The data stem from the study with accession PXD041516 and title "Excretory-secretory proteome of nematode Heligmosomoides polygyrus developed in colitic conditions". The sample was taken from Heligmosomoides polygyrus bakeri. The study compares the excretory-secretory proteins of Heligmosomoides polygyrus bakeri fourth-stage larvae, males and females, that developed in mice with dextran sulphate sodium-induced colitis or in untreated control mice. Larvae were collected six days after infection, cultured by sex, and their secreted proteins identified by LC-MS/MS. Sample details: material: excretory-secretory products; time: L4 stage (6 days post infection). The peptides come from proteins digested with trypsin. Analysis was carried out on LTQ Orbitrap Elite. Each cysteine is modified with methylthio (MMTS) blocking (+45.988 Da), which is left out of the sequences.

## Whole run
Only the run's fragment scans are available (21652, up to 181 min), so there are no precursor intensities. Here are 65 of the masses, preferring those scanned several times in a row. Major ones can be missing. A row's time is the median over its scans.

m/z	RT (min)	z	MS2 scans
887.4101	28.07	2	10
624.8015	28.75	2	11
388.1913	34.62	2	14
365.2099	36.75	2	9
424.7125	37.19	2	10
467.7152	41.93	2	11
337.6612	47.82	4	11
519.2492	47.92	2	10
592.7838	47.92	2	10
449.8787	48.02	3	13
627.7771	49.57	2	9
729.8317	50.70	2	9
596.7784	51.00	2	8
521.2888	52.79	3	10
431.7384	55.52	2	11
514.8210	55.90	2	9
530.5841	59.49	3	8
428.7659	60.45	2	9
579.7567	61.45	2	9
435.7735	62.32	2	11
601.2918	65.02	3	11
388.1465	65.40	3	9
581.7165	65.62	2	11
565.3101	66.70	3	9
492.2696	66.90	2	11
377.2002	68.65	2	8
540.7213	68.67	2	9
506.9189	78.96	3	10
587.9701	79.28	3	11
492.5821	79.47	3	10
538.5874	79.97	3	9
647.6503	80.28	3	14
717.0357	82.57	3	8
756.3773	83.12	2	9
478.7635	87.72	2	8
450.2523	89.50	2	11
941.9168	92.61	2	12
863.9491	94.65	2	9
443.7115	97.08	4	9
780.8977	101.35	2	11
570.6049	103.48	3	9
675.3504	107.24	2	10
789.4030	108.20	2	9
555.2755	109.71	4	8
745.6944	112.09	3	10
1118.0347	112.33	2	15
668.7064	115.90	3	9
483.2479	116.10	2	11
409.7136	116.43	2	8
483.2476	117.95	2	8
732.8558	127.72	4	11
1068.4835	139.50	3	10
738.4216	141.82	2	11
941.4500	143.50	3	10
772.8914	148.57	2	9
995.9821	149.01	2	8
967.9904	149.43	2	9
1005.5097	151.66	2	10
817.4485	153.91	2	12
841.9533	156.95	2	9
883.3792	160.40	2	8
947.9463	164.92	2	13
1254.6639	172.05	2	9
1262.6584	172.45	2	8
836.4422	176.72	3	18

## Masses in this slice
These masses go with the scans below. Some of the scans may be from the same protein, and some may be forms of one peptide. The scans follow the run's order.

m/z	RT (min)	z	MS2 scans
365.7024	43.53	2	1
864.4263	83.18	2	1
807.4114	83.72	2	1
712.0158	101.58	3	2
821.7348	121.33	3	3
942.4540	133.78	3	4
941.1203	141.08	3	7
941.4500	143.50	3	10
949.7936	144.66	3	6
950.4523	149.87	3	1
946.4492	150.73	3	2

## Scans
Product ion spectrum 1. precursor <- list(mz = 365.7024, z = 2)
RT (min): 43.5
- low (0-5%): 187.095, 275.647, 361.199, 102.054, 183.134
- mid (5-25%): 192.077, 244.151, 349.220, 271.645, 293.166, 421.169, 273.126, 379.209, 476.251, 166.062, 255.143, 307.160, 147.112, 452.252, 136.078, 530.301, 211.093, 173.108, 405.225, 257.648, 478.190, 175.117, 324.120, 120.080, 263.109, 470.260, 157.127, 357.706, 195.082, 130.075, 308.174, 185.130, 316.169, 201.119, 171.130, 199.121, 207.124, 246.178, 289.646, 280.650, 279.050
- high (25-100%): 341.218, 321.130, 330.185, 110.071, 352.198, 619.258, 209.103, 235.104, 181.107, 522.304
Explained peaks: 255.143: y2, 352.198: y3, 522.304: y5, 330.185: y6²⁺, 209.103: b2, 379.209: b4, 361.199: b4-H2O, 181.107: a2, 308.174: int(HGL), 405.225: int(HGLP), 110.071: imm. H
Best candidate: AHGLPHV, high, 98%
From: GLOBIN domain-containing protein (HPBE_LOCUS3712, A0A183FC19)

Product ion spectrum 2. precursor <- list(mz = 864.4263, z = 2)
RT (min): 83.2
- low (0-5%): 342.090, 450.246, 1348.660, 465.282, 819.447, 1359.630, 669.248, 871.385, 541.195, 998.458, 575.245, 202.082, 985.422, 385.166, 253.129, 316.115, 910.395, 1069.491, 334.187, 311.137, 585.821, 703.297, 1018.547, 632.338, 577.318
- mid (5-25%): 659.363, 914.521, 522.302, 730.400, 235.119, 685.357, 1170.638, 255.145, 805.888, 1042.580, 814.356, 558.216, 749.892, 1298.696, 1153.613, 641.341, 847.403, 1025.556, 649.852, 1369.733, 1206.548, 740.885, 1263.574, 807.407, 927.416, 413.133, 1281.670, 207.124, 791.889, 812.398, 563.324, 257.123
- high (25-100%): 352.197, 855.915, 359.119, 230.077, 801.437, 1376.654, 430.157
Relative to scan 1, the neutral mass is about 997.45 Da heavier. Recurring here: that scan's y2, y3 and y5. Moved by the same mass: scan 1's b2 to 1206.548 (b11 here), b4 to 1376.654 (b13 here).
Explained peaks: 255.145: y2, 352.197: y3, 465.282: y4, 522.302: y5, 659.363: y6, 730.400: y7, 801.437: y8, 914.521: y9, 1042.580: y10, 1170.638: y11, 585.821: y11²⁺, 1298.696: y12, 649.852: y12²⁺, 1369.733: y13, 749.892: y14²⁺, 807.407: y15²⁺, 230.077: b2, 359.119: b3, 430.157: b4, 558.216: b5, 927.416: b8, 998.458: b9, 1069.491: b10, 1206.548: b11, 1263.574: b12, 1376.654: b13, 805.888: b15²⁺, 334.187: y3-H2O, 1025.556: y10-NH3, 1153.613: y11-NH3, 1281.670: y12-NH3, 641.341: y12-NH3²⁺, 740.885: y14-H2O²⁺, 342.090: b3-NH3, 413.133: b4-NH3, 669.248: b6-NH3, 910.395: b8-NH3, 1359.630: b13-NH3, 202.082: a2, 1348.660: a13, 855.915: precursor-NH3²⁺, 207.124: int(PH-CO), 235.119: int(PH), 257.123: int(QQ), 316.115: int(DEA)
Best candidate: NDEAQQQLAAHGLPHV, high, 99%
From: GLOBIN domain-containing protein (HPBE_LOCUS3712, A0A183FC19)

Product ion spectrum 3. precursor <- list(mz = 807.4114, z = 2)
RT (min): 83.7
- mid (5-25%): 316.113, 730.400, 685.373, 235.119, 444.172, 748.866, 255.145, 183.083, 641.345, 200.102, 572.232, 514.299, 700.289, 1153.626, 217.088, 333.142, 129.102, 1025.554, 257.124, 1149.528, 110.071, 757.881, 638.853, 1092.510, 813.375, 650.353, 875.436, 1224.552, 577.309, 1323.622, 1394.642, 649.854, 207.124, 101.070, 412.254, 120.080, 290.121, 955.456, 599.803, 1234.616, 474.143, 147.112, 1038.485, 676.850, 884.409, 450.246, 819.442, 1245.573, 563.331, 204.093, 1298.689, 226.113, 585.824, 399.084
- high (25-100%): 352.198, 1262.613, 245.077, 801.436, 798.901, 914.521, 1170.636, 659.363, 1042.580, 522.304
Relative to scan 2, the neutral mass is about 114.03 Da lighter. Shared peaks include that scan's y7, y8, y9, y10, y11, y11²⁺, y12 and y12²⁺. Shifted by that mass: that scan's b8 to 813.375 (b7 here), b9 to 884.409 (b8 here), b10 to 955.456 (b9 here), b11 to 1092.510 (b10 here), b12 to 1149.528 (b11 here).
Explained peaks: 255.145: y2, 352.198: y3, 522.304: y5, 659.363: y6, 730.400: y7, 801.436: y8, 914.521: y9, 1042.580: y10, 1170.636: y11, 585.824: y11²⁺, 1298.689: y12, 649.854: y12²⁺, 685.373: y13²⁺, 245.077: b2, 316.113: b3, 444.172: b4, 572.232: b5, 700.289: b6, 813.375: b7, 884.409: b8, 955.456: b9, 1092.510: b10, 1149.528: b11, 1262.613: b12, 748.866: b14²⁺, 1025.554: y10-NH3, 577.309: y11-NH3²⁺, 641.345: y12-NH3²⁺, 676.850: y13-NH3²⁺, 1234.616: a12, 798.901: precursor-NH3²⁺, 200.102: int(AQ), 207.124: int(PH-CO), 235.119: int(PH), 257.124: int(QQ), 101.070: imm. Q, 110.071: imm. H, 650.353: y12²⁺ isotope
Best candidate: DEAQQQLAAHGLPHV, fairly high, 90%
From: GLOBIN domain-containing protein (HPBE_LOCUS3712, A0A183FC19)

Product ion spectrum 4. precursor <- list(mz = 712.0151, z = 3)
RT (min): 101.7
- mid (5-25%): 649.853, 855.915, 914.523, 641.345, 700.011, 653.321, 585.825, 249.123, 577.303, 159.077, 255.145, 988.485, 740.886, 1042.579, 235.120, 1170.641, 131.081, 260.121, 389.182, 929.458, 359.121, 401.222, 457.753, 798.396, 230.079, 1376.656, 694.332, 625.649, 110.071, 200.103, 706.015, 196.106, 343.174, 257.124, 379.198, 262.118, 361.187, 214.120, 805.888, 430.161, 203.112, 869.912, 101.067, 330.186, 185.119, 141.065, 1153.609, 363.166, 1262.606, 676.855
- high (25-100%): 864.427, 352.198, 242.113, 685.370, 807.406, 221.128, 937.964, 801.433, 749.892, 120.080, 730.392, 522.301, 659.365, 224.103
Against scan 2, this peptide measures about 406.19 Da heavier. The peaks in common include that scan's y8, y9, y10, y11, y11²⁺, y12²⁺, y14²⁺ and y15²⁺.
Explained peaks: 255.145: y2, 352.198: y3, 522.301: y5, 659.365: y6, 330.186: y6²⁺, 730.392: y7, 801.433: y8, 401.222: y8²⁺, 914.523: y9, 1042.579: y10, 1170.641: y11, 585.825: y11²⁺, 649.853: y12²⁺, 685.370: y13²⁺, 749.892: y14²⁺, 807.406: y15²⁺, 864.427: y16²⁺, 937.964: y17²⁺, 988.485: y18²⁺, 159.077: b2, 260.121: b3, 1153.609: y11-NH3, 577.303: y11-NH3²⁺, 641.345: y12-NH3²⁺, 676.855: y13-NH3²⁺, 740.886: y14-H2O²⁺, 798.396: y15-H2O²⁺, 855.915: y16-NH3²⁺, 929.458: y17-NH3²⁺, 141.065: b2-H2O, 242.113: b3-H2O, 389.182: b4-H2O, 131.081: a2, 706.015: precursor-H2O³⁺, 200.103: int(AQ), 221.128: int(TF-CO), 230.079: int(ND), 235.120: int(PH), 249.123: int(TF), 257.124: int(QQ), 262.118: int(FN), 359.121: int(NDE), 363.166: int(TFN), 110.071: imm. H, 120.080: imm. F
Best candidate: GTTFNDEAQQQLAAHGLPHV, high, 99%
From: GLOBIN domain-containing protein (HPBE_LOCUS3712, A0A183FC19)

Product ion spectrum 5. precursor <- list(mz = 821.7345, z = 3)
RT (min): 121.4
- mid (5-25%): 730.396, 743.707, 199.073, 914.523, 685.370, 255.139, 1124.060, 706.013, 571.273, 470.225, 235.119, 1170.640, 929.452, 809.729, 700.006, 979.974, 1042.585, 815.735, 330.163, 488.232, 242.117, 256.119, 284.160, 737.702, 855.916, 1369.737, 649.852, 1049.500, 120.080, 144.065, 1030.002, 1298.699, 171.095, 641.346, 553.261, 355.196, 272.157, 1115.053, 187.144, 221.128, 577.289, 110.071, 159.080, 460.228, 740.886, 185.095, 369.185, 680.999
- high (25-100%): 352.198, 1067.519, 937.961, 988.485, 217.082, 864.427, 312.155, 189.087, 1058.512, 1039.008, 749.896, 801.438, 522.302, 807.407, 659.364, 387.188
Compared with scan 4, this peptide measures about 329.16 Da heavier. Recurring here: scan 4's y11, y12²⁺, y13²⁺, y14²⁺, y15²⁺, y16²⁺, y17²⁺ and y18²⁺. Moved by the same mass: scan 4's b2 to 488.232 (b5 here).
Explained peaks: 352.198: y3, 522.302: y5, 659.364: y6, 730.396: y7, 801.438: y8, 914.523: y9, 1042.585: y10, 1170.640: y11, 1298.699: y12, 649.852: y12²⁺, 1369.737: y13, 685.370: y13²⁺, 749.896: y14²⁺, 807.407: y15²⁺, 864.427: y16²⁺, 937.961: y17²⁺, 988.485: y18²⁺, 1039.008: y19²⁺, 1067.519: y20²⁺, 1124.060: y21²⁺, 217.082: b2, 330.163: b3, 387.188: b4, 488.232: b5, 740.886: y14-H2O²⁺, 855.916: y16-NH3²⁺, 929.452: y17-NH3²⁺, 979.974: y18-NH3²⁺, 1030.002: y19-H2O²⁺, 1058.512: y20-H2O²⁺, 1115.053: y21-H2O²⁺, 199.073: b2-H2O, 312.155: b3-H2O, 470.225: b5-H2O, 571.273: b6-H2O, 189.087: a2, 815.735: precursor-H2O³⁺, 235.119: int(PH), 110.071: imm. H, 120.080: imm. F
Best candidate: DTLGTTFNDEAQQQLAAHGLPHV, high, 99%
From: GLOBIN domain-containing protein (HPBE_LOCUS3712, A0A183FC19)

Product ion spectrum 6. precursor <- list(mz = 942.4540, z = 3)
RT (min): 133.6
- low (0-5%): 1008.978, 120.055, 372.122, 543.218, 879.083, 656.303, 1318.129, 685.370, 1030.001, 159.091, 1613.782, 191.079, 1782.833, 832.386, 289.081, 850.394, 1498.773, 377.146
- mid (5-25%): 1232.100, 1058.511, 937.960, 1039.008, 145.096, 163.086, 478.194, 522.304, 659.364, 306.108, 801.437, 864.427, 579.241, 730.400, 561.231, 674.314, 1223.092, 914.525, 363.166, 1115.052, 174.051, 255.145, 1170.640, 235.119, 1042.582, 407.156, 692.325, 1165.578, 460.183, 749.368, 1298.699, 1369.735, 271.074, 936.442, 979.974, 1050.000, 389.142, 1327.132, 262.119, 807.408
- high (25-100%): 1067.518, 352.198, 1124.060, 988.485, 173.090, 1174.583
Against scan 5, this peptide measures about 362.16 Da heavier. The peaks in common include scan 5's y13²⁺, y15²⁺, y16²⁺, y17²⁺, y18²⁺, y19²⁺, y20²⁺ and y21²⁺. Moved by the same mass: that scan's b2 to 579.241 (b5 here), b3 to 692.325 (b6 here), b5 to 850.394 (b8 here).
Explained peaks: 255.145: y2, 352.198: y3, 522.304: y5, 659.364: y6, 730.400: y7, 801.437: y8, 914.525: y9, 1042.582: y10, 1170.640: y11, 1298.699: y12, 1369.735: y13, 685.370: y13²⁺, 1498.773: y14, 807.408: y15²⁺, 864.427: y16²⁺, 937.960: y17²⁺, 988.485: y18²⁺, 1039.008: y19²⁺, 1067.518: y20²⁺, 1124.060: y21²⁺, 1174.583: y22²⁺, 1232.100: y23²⁺, 1327.132: y24²⁺, 173.090: b2, 363.166: b3, 478.194: b4, 579.241: b5, 692.325: b6, 850.394: b8, 979.974: y18-NH3²⁺, 1030.001: y19-H2O²⁺, 1058.511: y20-H2O²⁺, 1115.052: y21-H2O²⁺, 1165.578: y22-H2O²⁺, 1223.092: y23-H2O²⁺, 1318.129: y24-H2O²⁺, 460.183: b4-H2O, 561.231: b5-H2O, 674.314: b6-H2O, 832.386: b8-H2O, 145.096: a2, 235.119: int(PH), 262.119: int(AW[Trp->Kynurenin]), 306.108: int(W[Trp->Kynurenin]D), 377.146: int(AW[Trp->Kynurenin]D), 407.156: int(W[Trp->Kynurenin]DT), 159.091: imm. W
Best candidate: TAW[Trp->Kynurenin]DTLGTTFNDEAQQQLAAHGLPHV, fairly high, 90%
From: GLOBIN domain-containing protein (HPBE_LOCUS3712, A0A183FC19)

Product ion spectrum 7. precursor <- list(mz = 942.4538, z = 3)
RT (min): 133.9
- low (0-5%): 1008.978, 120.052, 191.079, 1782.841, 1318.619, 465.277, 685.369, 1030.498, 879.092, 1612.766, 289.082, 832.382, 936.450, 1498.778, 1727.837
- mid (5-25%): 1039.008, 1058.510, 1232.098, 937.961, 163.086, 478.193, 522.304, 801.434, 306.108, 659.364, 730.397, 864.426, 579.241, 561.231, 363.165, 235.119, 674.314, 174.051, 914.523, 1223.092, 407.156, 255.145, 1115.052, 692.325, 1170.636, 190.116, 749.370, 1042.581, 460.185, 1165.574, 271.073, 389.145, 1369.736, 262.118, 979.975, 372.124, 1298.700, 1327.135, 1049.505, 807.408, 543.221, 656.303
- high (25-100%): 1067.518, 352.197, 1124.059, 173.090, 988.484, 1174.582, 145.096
Same precursor as scan 6 and at about the same time. The peaks in common include that scan's y17²⁺, y18²⁺, y19²⁺, y20²⁺, y21²⁺, y22²⁺, y23²⁺ and y24²⁺.
Explained peaks: 255.145: y2, 352.197: y3, 465.277: y4, 522.304: y5, 659.364: y6, 730.397: y7, 801.434: y8, 914.523: y9, 1042.581: y10, 1170.636: y11, 1298.700: y12, 1369.736: y13, 685.369: y13²⁺, 1498.778: y14, 807.408: y15²⁺, 1727.837: y16, 864.426: y16²⁺, 937.961: y17²⁺, 988.484: y18²⁺, 1039.008: y19²⁺, 1067.518: y20²⁺, 1124.059: y21²⁺, 1174.582: y22²⁺, 1232.098: y23²⁺, 1327.135: y24²⁺, 173.090: b2, 363.165: b3, 478.193: b4, 579.241: b5, 692.325: b6, 979.975: y18-NH3²⁺, 1030.498: y19-NH3²⁺, 1058.510: y20-H2O²⁺, 1115.052: y21-H2O²⁺, 1165.574: y22-H2O²⁺, 1223.092: y23-H2O²⁺, 1318.619: y24-NH3²⁺, 460.185: b4-H2O, 561.231: b5-H2O, 674.314: b6-H2O, 832.382: b8-H2O, 145.096: a2, 936.450: precursor-H2O³⁺, 235.119: int(PH), 262.118: int(AW[Trp->Kynurenin]), 306.108: int(W[Trp->Kynurenin]D), 389.145: int(W[Trp->Kynurenin]DT-H2O), 407.156: int(W[Trp->Kynurenin]DT)
Best candidate: TAW[Trp->Kynurenin]DTLGTTFNDEAQQQLAAHGLPHV, fairly high, 90%
From: GLOBIN domain-containing protein (HPBE_LOCUS3712, A0A183FC19)

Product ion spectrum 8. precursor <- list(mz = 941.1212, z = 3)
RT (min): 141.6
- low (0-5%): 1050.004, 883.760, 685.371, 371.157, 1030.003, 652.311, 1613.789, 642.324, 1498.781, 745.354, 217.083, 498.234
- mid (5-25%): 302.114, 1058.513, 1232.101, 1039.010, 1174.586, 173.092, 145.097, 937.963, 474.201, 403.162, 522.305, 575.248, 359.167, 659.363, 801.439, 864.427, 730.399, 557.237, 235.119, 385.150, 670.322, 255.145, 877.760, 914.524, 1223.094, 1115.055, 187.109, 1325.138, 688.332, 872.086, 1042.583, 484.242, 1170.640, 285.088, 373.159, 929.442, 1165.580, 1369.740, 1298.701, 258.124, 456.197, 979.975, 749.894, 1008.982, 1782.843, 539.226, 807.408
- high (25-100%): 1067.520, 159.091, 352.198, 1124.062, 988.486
Relative to scan 7, this peptide measures about 4.00 Da lighter. Recurring here: scan 7's y16²⁺, y17²⁺, y18²⁺, y19²⁺, y20²⁺, y21²⁺, y22²⁺ and y23²⁺. Shifted by that mass, divided by the ion's charge: scan 7's b4 to 474.201, b5 to 575.248, b6 to 688.332, y24²⁺ to 1325.138.
Explained peaks: 255.145: y2, 352.198: y3, 522.305: y5, 659.363: y6, 730.399: y7, 801.439: y8, 914.524: y9, 1042.583: y10, 1170.640: y11, 1298.701: y12, 1369.740: y13, 685.371: y13²⁺, 1498.781: y14, 749.894: y14²⁺, 807.408: y15²⁺, 864.427: y16²⁺, 937.963: y17²⁺, 988.486: y18²⁺, 1039.010: y19²⁺, 1067.520: y20²⁺, 1124.062: y21²⁺, 1174.586: y22²⁺, 1232.101: y23²⁺, 1325.138: y24²⁺, 883.760: y24³⁺, 173.092: b2, 474.201: b4, 575.248: b5, 688.332: b6, 745.354: b7, 979.975: y18-NH3²⁺, 1030.003: y19-H2O²⁺, 1058.513: y20-H2O²⁺, 1115.055: y21-H2O²⁺, 1165.580: y22-H2O²⁺, 1223.094: y23-H2O²⁺, 557.237: b5-H2O, 670.322: b6-H2O, 929.442: b9-H2O, 145.097: a2, 217.083: int(DT), 235.119: int(PH), 258.124: int(AW), 302.114: int(WD), 385.150: int(WDT-H2O), 403.162: int(WDT), 159.091: imm. W
Best candidate: TAWDTLGTTFNDEAQQQLAAHGLPHV, high, 99%
From: GLOBIN domain-containing protein (HPBE_LOCUS3712, A0A183FC19)

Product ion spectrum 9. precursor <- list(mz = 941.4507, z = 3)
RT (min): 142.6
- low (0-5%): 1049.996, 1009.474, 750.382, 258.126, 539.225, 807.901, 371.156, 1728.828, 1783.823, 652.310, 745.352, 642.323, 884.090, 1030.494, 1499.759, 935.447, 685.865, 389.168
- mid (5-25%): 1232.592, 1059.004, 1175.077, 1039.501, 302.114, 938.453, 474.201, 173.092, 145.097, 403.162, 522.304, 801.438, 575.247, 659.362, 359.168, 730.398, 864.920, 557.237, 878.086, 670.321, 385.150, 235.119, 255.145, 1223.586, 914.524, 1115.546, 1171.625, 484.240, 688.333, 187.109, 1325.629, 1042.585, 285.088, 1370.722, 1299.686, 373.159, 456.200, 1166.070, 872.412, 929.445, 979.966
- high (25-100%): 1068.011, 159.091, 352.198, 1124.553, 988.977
Compared with scan 8, the neutral mass is about 0.99 Da heavier. The peaks in common include scan 8's y2, y3, y5, y6, y7, y8, y9 and y10. Shifted by that mass, divided by the ion's charge: that scan's y11 to 1171.625, y12 to 1299.686, y13 to 1370.722, y13²⁺ to 685.865, y14 to 1499.759.
Explained peaks: 255.145: y2, 352.198: y3, 522.304: y5, 659.362: y6, 730.398: y7, 801.438: y8, 914.524: y9, 1042.585: y10, 1171.625: y11, 1299.686: y12, 1370.722: y13, 685.865: y13²⁺, 1499.759: y14, 750.382: y14²⁺, 807.901: y15²⁺, 1728.828: y16, 864.920: y16²⁺, 938.453: y17²⁺, 988.977: y18²⁺, 1039.501: y19²⁺, 1068.011: y20²⁺, 1124.553: y21²⁺, 1175.077: y22²⁺, 1232.592: y23²⁺, 1325.629: y24²⁺, 884.090: y24³⁺, 173.092: b2, 359.168: b3, 474.201: b4, 575.247: b5, 688.333: b6, 745.352: b7, 979.966: y18-H2O²⁺, 1030.494: y19-H2O²⁺, 1059.004: y20-H2O²⁺, 1115.546: y21-H2O²⁺, 1166.070: y22-H2O²⁺, 1223.586: y23-H2O²⁺, 557.237: b5-H2O, 670.321: b6-H2O, 929.445: b9-H2O, 145.097: a2, 935.447: precursor-H2O³⁺, 235.119: int(PH), 258.126: int(AW), 302.114: int(WD), 385.150: int(WDT-H2O), 403.162: int(WDT), 159.091: imm. W
Best candidate: TAWDTLGTTFNDEAQQ[Deamidated]QLAAHGLPHV, fairly high, 90%
From: GLOBIN domain-containing protein (HPBE_LOCUS3712, A0A183FC19)

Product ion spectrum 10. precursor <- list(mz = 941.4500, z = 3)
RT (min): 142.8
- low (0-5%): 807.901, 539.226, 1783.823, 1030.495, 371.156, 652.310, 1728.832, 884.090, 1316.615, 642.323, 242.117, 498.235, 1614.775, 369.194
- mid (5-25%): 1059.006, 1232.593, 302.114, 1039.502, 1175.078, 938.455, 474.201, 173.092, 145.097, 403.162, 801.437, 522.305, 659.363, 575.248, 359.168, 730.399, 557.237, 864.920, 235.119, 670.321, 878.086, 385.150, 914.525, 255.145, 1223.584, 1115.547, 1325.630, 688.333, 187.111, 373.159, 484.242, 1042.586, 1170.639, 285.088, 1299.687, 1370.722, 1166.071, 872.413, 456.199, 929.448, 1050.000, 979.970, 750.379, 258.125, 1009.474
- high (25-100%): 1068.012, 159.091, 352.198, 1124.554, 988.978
The same precursor as scan 9 and at about the same time. A modification may sit on another residue here, which would move the fragments between the two sites. Shared peaks include that scan's y18²⁺, y19²⁺, y20²⁺, y21²⁺, y22²⁺, y23²⁺, y24²⁺ and y24³⁺.
Explained peaks: 255.145: y2, 352.198: y3, 522.305: y5, 659.363: y6, 730.399: y7, 801.437: y8, 914.525: y9, 1042.586: y10, 1170.639: y11, 1299.687: y12, 1370.722: y13, 750.379: y14²⁺, 1614.775: y15, 807.901: y15²⁺, 1728.832: y16, 864.920: y16²⁺, 938.455: y17²⁺, 988.978: y18²⁺, 1039.502: y19²⁺, 1068.012: y20²⁺, 1124.554: y21²⁺, 1175.078: y22²⁺, 1232.593: y23²⁺, 1325.630: y24²⁺, 884.090: y24³⁺, 173.092: b2, 359.168: b3, 474.201: b4, 575.248: b5, 688.333: b6, 979.970: y18-H2O²⁺, 1030.495: y19-H2O²⁺, 1059.006: y20-H2O²⁺, 1115.547: y21-H2O²⁺, 1166.071: y22-H2O²⁺, 1223.584: y23-H2O²⁺, 1316.615: y24-H2O²⁺, 557.237: b5-H2O, 670.321: b6-H2O, 145.097: a2, 235.119: int(PH), 258.125: int(AW), 302.114: int(WD), 385.150: int(WDT-H2O), 403.162: int(WDT), 159.091: imm. W
Best candidate: TAWDTLGTTFNDEAQ[Deamidated]QQLAAHGLPHV, fairly high, 95%
From: GLOBIN domain-containing protein (HPBE_LOCUS3712, A0A183FC19)

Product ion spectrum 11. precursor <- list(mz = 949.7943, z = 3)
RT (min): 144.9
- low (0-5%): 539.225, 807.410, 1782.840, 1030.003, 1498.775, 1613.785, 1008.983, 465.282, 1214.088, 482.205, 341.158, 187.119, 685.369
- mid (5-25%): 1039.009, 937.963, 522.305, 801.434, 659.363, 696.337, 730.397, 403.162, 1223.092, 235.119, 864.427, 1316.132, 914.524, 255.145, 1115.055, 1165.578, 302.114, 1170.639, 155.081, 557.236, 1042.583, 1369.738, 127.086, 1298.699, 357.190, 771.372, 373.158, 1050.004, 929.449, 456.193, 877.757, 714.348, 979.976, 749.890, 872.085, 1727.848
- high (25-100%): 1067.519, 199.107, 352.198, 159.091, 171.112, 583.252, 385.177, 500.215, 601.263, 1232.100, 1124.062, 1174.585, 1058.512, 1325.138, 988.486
Compared with scan 8, this peptide measures about 26.02 Da heavier. Recurring here: that scan's y17²⁺, y18²⁺, y19²⁺, y20²⁺, y21²⁺, y22²⁺, y23²⁺ and y24²⁺. Moved by the same mass: scan 8's b2 to 199.107, b4 to 500.215, b5 to 601.263, b6 to 714.348, b7 to 771.372.
Explained peaks: 255.145: y2, 352.198: y3, 465.282: y4, 522.305: y5, 659.363: y6, 730.397: y7, 801.434: y8, 914.524: y9, 1042.583: y10, 1170.639: y11, 1298.699: y12, 1369.738: y13, 685.369: y13²⁺, 1498.775: y14, 749.890: y14²⁺, 807.410: y15²⁺, 1727.848: y16, 864.427: y16²⁺, 937.963: y17²⁺, 988.486: y18²⁺, 1039.009: y19²⁺, 1067.519: y20²⁺, 1124.062: y21²⁺, 1174.585: y22²⁺, 1232.100: y23²⁺, 1325.138: y24²⁺, 199.107: b2, 500.215: b4, 601.263: b5, 714.348: b6, 771.372: b7, 929.449: y17-NH3²⁺, 979.976: y18-NH3²⁺, 1030.003: y19-H2O²⁺, 1058.512: y20-H2O²⁺, 1115.055: y21-H2O²⁺, 1165.578: y22-H2O²⁺, 1223.092: y23-H2O²⁺, 1316.132: y24-H2O²⁺, 482.205: b4-H2O, 583.252: b5-H2O, 696.337: b6-H2O, 171.112: a2, 357.190: a3, 235.119: int(PH), 302.114: int(WD), 403.162: int(WDT), 159.091: imm. W
Best candidate: [Delta:H(2)C(2)]-TAWDTLGTTFNDEAQQQLAAHGLPHV, fairly high, 85% or something else, very low, 15%
From: GLOBIN domain-containing protein (HPBE_LOCUS3712, A0A183FC19)

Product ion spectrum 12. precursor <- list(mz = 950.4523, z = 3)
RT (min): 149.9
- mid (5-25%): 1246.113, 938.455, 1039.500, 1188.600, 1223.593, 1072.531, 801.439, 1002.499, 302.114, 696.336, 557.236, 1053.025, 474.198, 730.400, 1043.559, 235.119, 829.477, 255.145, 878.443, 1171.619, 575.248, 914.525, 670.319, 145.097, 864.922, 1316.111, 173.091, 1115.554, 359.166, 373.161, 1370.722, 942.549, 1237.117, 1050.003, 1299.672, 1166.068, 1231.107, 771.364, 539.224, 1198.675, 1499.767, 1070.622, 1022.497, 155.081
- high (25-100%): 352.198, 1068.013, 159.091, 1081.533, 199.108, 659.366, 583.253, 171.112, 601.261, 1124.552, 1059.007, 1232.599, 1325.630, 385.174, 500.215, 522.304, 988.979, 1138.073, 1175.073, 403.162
Compared with scan 8, the neutral mass is about 27.99 Da heavier. Shared peaks include that scan's b5, y2, y3, y5, y6, y7, y8 and y9. Moved by the same mass, divided by the ion's charge: scan 8's y18²⁺ to 1002.499, y19²⁺ to 1053.025, y20²⁺ to 1081.533, y21²⁺ to 1138.073, y22²⁺ to 1188.600.
Explained peaks: 255.145: y2, 352.198: y3, 522.304: y5, 659.366: y6, 730.400: y7, 801.439: y8, 914.525: y9, 1002.499: y18²⁺, 1053.025: y19²⁺, 1081.533: y20²⁺, 1138.073: y21²⁺, 1188.600: y22²⁺, 1246.113: y23²⁺, 173.091: b2, 359.166: b3, 474.198: b4, 575.248: b5, 1072.531: y20-H2O²⁺, 155.081: b2-H2O, 557.236: b5-H2O, 670.319: b6-H2O, 145.097: a2, 171.112: int(LG), 235.119: int(PH), 302.114: int(WD), 403.162: int(WDT), 159.091: imm. W
Best candidate: TAWDTLGTT[Formyl]FNDEAQQQLAAHGLPHV, low, 55% or TAWDTLGT[Formyl]TFNDEAQQQLAAHGLPHV, very low, 15% or something else, very low, 30%
Same sequence; the site is what is uncertain.
From: GLOBIN domain-containing protein (HPBE_LOCUS3712, A0A183FC19), if the peptide is right

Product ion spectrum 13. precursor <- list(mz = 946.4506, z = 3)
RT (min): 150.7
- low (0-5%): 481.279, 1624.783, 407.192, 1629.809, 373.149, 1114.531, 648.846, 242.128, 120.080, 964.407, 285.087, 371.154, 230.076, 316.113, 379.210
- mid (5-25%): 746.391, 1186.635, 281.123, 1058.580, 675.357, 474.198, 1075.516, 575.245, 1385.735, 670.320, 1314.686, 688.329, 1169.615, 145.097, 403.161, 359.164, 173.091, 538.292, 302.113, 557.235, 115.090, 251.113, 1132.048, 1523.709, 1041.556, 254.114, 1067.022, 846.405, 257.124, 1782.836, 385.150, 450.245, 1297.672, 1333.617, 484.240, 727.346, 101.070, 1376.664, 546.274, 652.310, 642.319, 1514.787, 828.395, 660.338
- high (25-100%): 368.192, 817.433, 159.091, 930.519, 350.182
Compared with scan 8, this peptide measures about 15.99 Da heavier. The peaks in common include that scan's b2, b4, b5 and b6. Shifted by that mass: that scan's y3 to 368.192, y5 to 538.292, y6 to 675.357, y7 to 746.391, y8 to 817.433.
Explained peaks: 368.192: y3, 481.279: y4, 538.292: y5, 675.357: y6, 746.391: y7, 817.433: y8, 930.519: y9, 1058.580: y10, 1186.635: y11, 1314.686: y12, 1385.735: y13, 1514.787: y14, 1629.809: y15, 1075.516: y20²⁺, 1132.048: y21²⁺, 173.091: b2, 359.164: b3, 474.198: b4, 575.245: b5, 688.329: b6, 846.405: b8, 350.182: y3-H2O, 1041.556: y10-NH3, 1169.615: y11-NH3, 1297.672: y12-NH3, 1067.022: y20-NH3²⁺, 557.235: b5-H2O, 670.320: b6-H2O, 727.346: b7-H2O, 828.395: b8-H2O, 145.097: a2, 660.338: a6, 230.076: int(ND), 251.113: int(P[Oxidation]H), 257.124: int(QQ), 302.113: int(WD), 316.113: int(DEA), 373.149: int(AWD), 379.210: int(AHGL), 385.150: int(WDT-H2O), 403.161: int(WDT), 407.192: int(GTTF), 101.070: imm. Q, 120.080: imm. F, 159.091: imm. W
Best candidate: TAWDTLGTTFNDEAQQQLAAHGLP[Oxidation]HV, low, 60% or TAWDTLGTTFNDEAQQQLAAHGLPH[Oxidation]V, very low, 15% or something else, very low, 25%
Same sequence; the site is what is uncertain.
From: GLOBIN domain-containing protein (HPBE_LOCUS3712, A0A183FC19), if the peptide is right

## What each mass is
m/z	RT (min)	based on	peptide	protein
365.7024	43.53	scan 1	AHGLPHV	GLOBIN domain-containing protein (A0A183FC19)
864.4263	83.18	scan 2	NDEAQQQLAAHGLPHV	GLOBIN domain-containing protein (A0A183FC19)
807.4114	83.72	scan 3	DEAQQQLAAHGLPHV	GLOBIN domain-containing protein (A0A183FC19)
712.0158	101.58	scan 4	GTTFNDEAQQQLAAHGLPHV	GLOBIN domain-containing protein (A0A183FC19)
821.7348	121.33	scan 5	DTLGTTFNDEAQQQLAAHGLPHV	GLOBIN domain-containing protein (A0A183FC19)
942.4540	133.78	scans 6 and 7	TAW[Trp->Kynurenin]DTLGTTFNDEAQQQLAAHGLPHV	GLOBIN domain-containing protein (A0A183FC19)
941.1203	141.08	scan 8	TAWDTLGTTFNDEAQQQLAAHGLPHV	GLOBIN domain-containing protein (A0A183FC19)
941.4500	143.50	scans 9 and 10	TAWDTLGTTFNDEAQ[Deamidated]QQLAAHGLPHV	GLOBIN domain-containing protein (A0A183FC19)
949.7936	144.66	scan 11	[Delta:H(2)C(2)]-TAWDTLGTTFNDEAQQQLAAHGLPHV	GLOBIN domain-containing protein (A0A183FC19)
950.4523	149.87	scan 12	TAWDTLGTT[Formyl]FNDEAQQQLAAHGLPHV (uncertain)	GLOBIN domain-containing protein (A0A183FC19), if the peptide is right
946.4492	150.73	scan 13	TAWDTLGTTFNDEAQQQLAAHGLP[Oxidation]HV (uncertain)	GLOBIN domain-containing protein (A0A183FC19), if the peptide is right

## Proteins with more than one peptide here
- Scans 1, 2, 3, 4, 5, 6, 7, 8, 9, 10 and 11: 6 peptides of GLOBIN domain-containing protein (HPBE_LOCUS3712, A0A183FC19). These scans cover residues 133-158 of its 158 residues. Scans 12 and 13 may belong here too.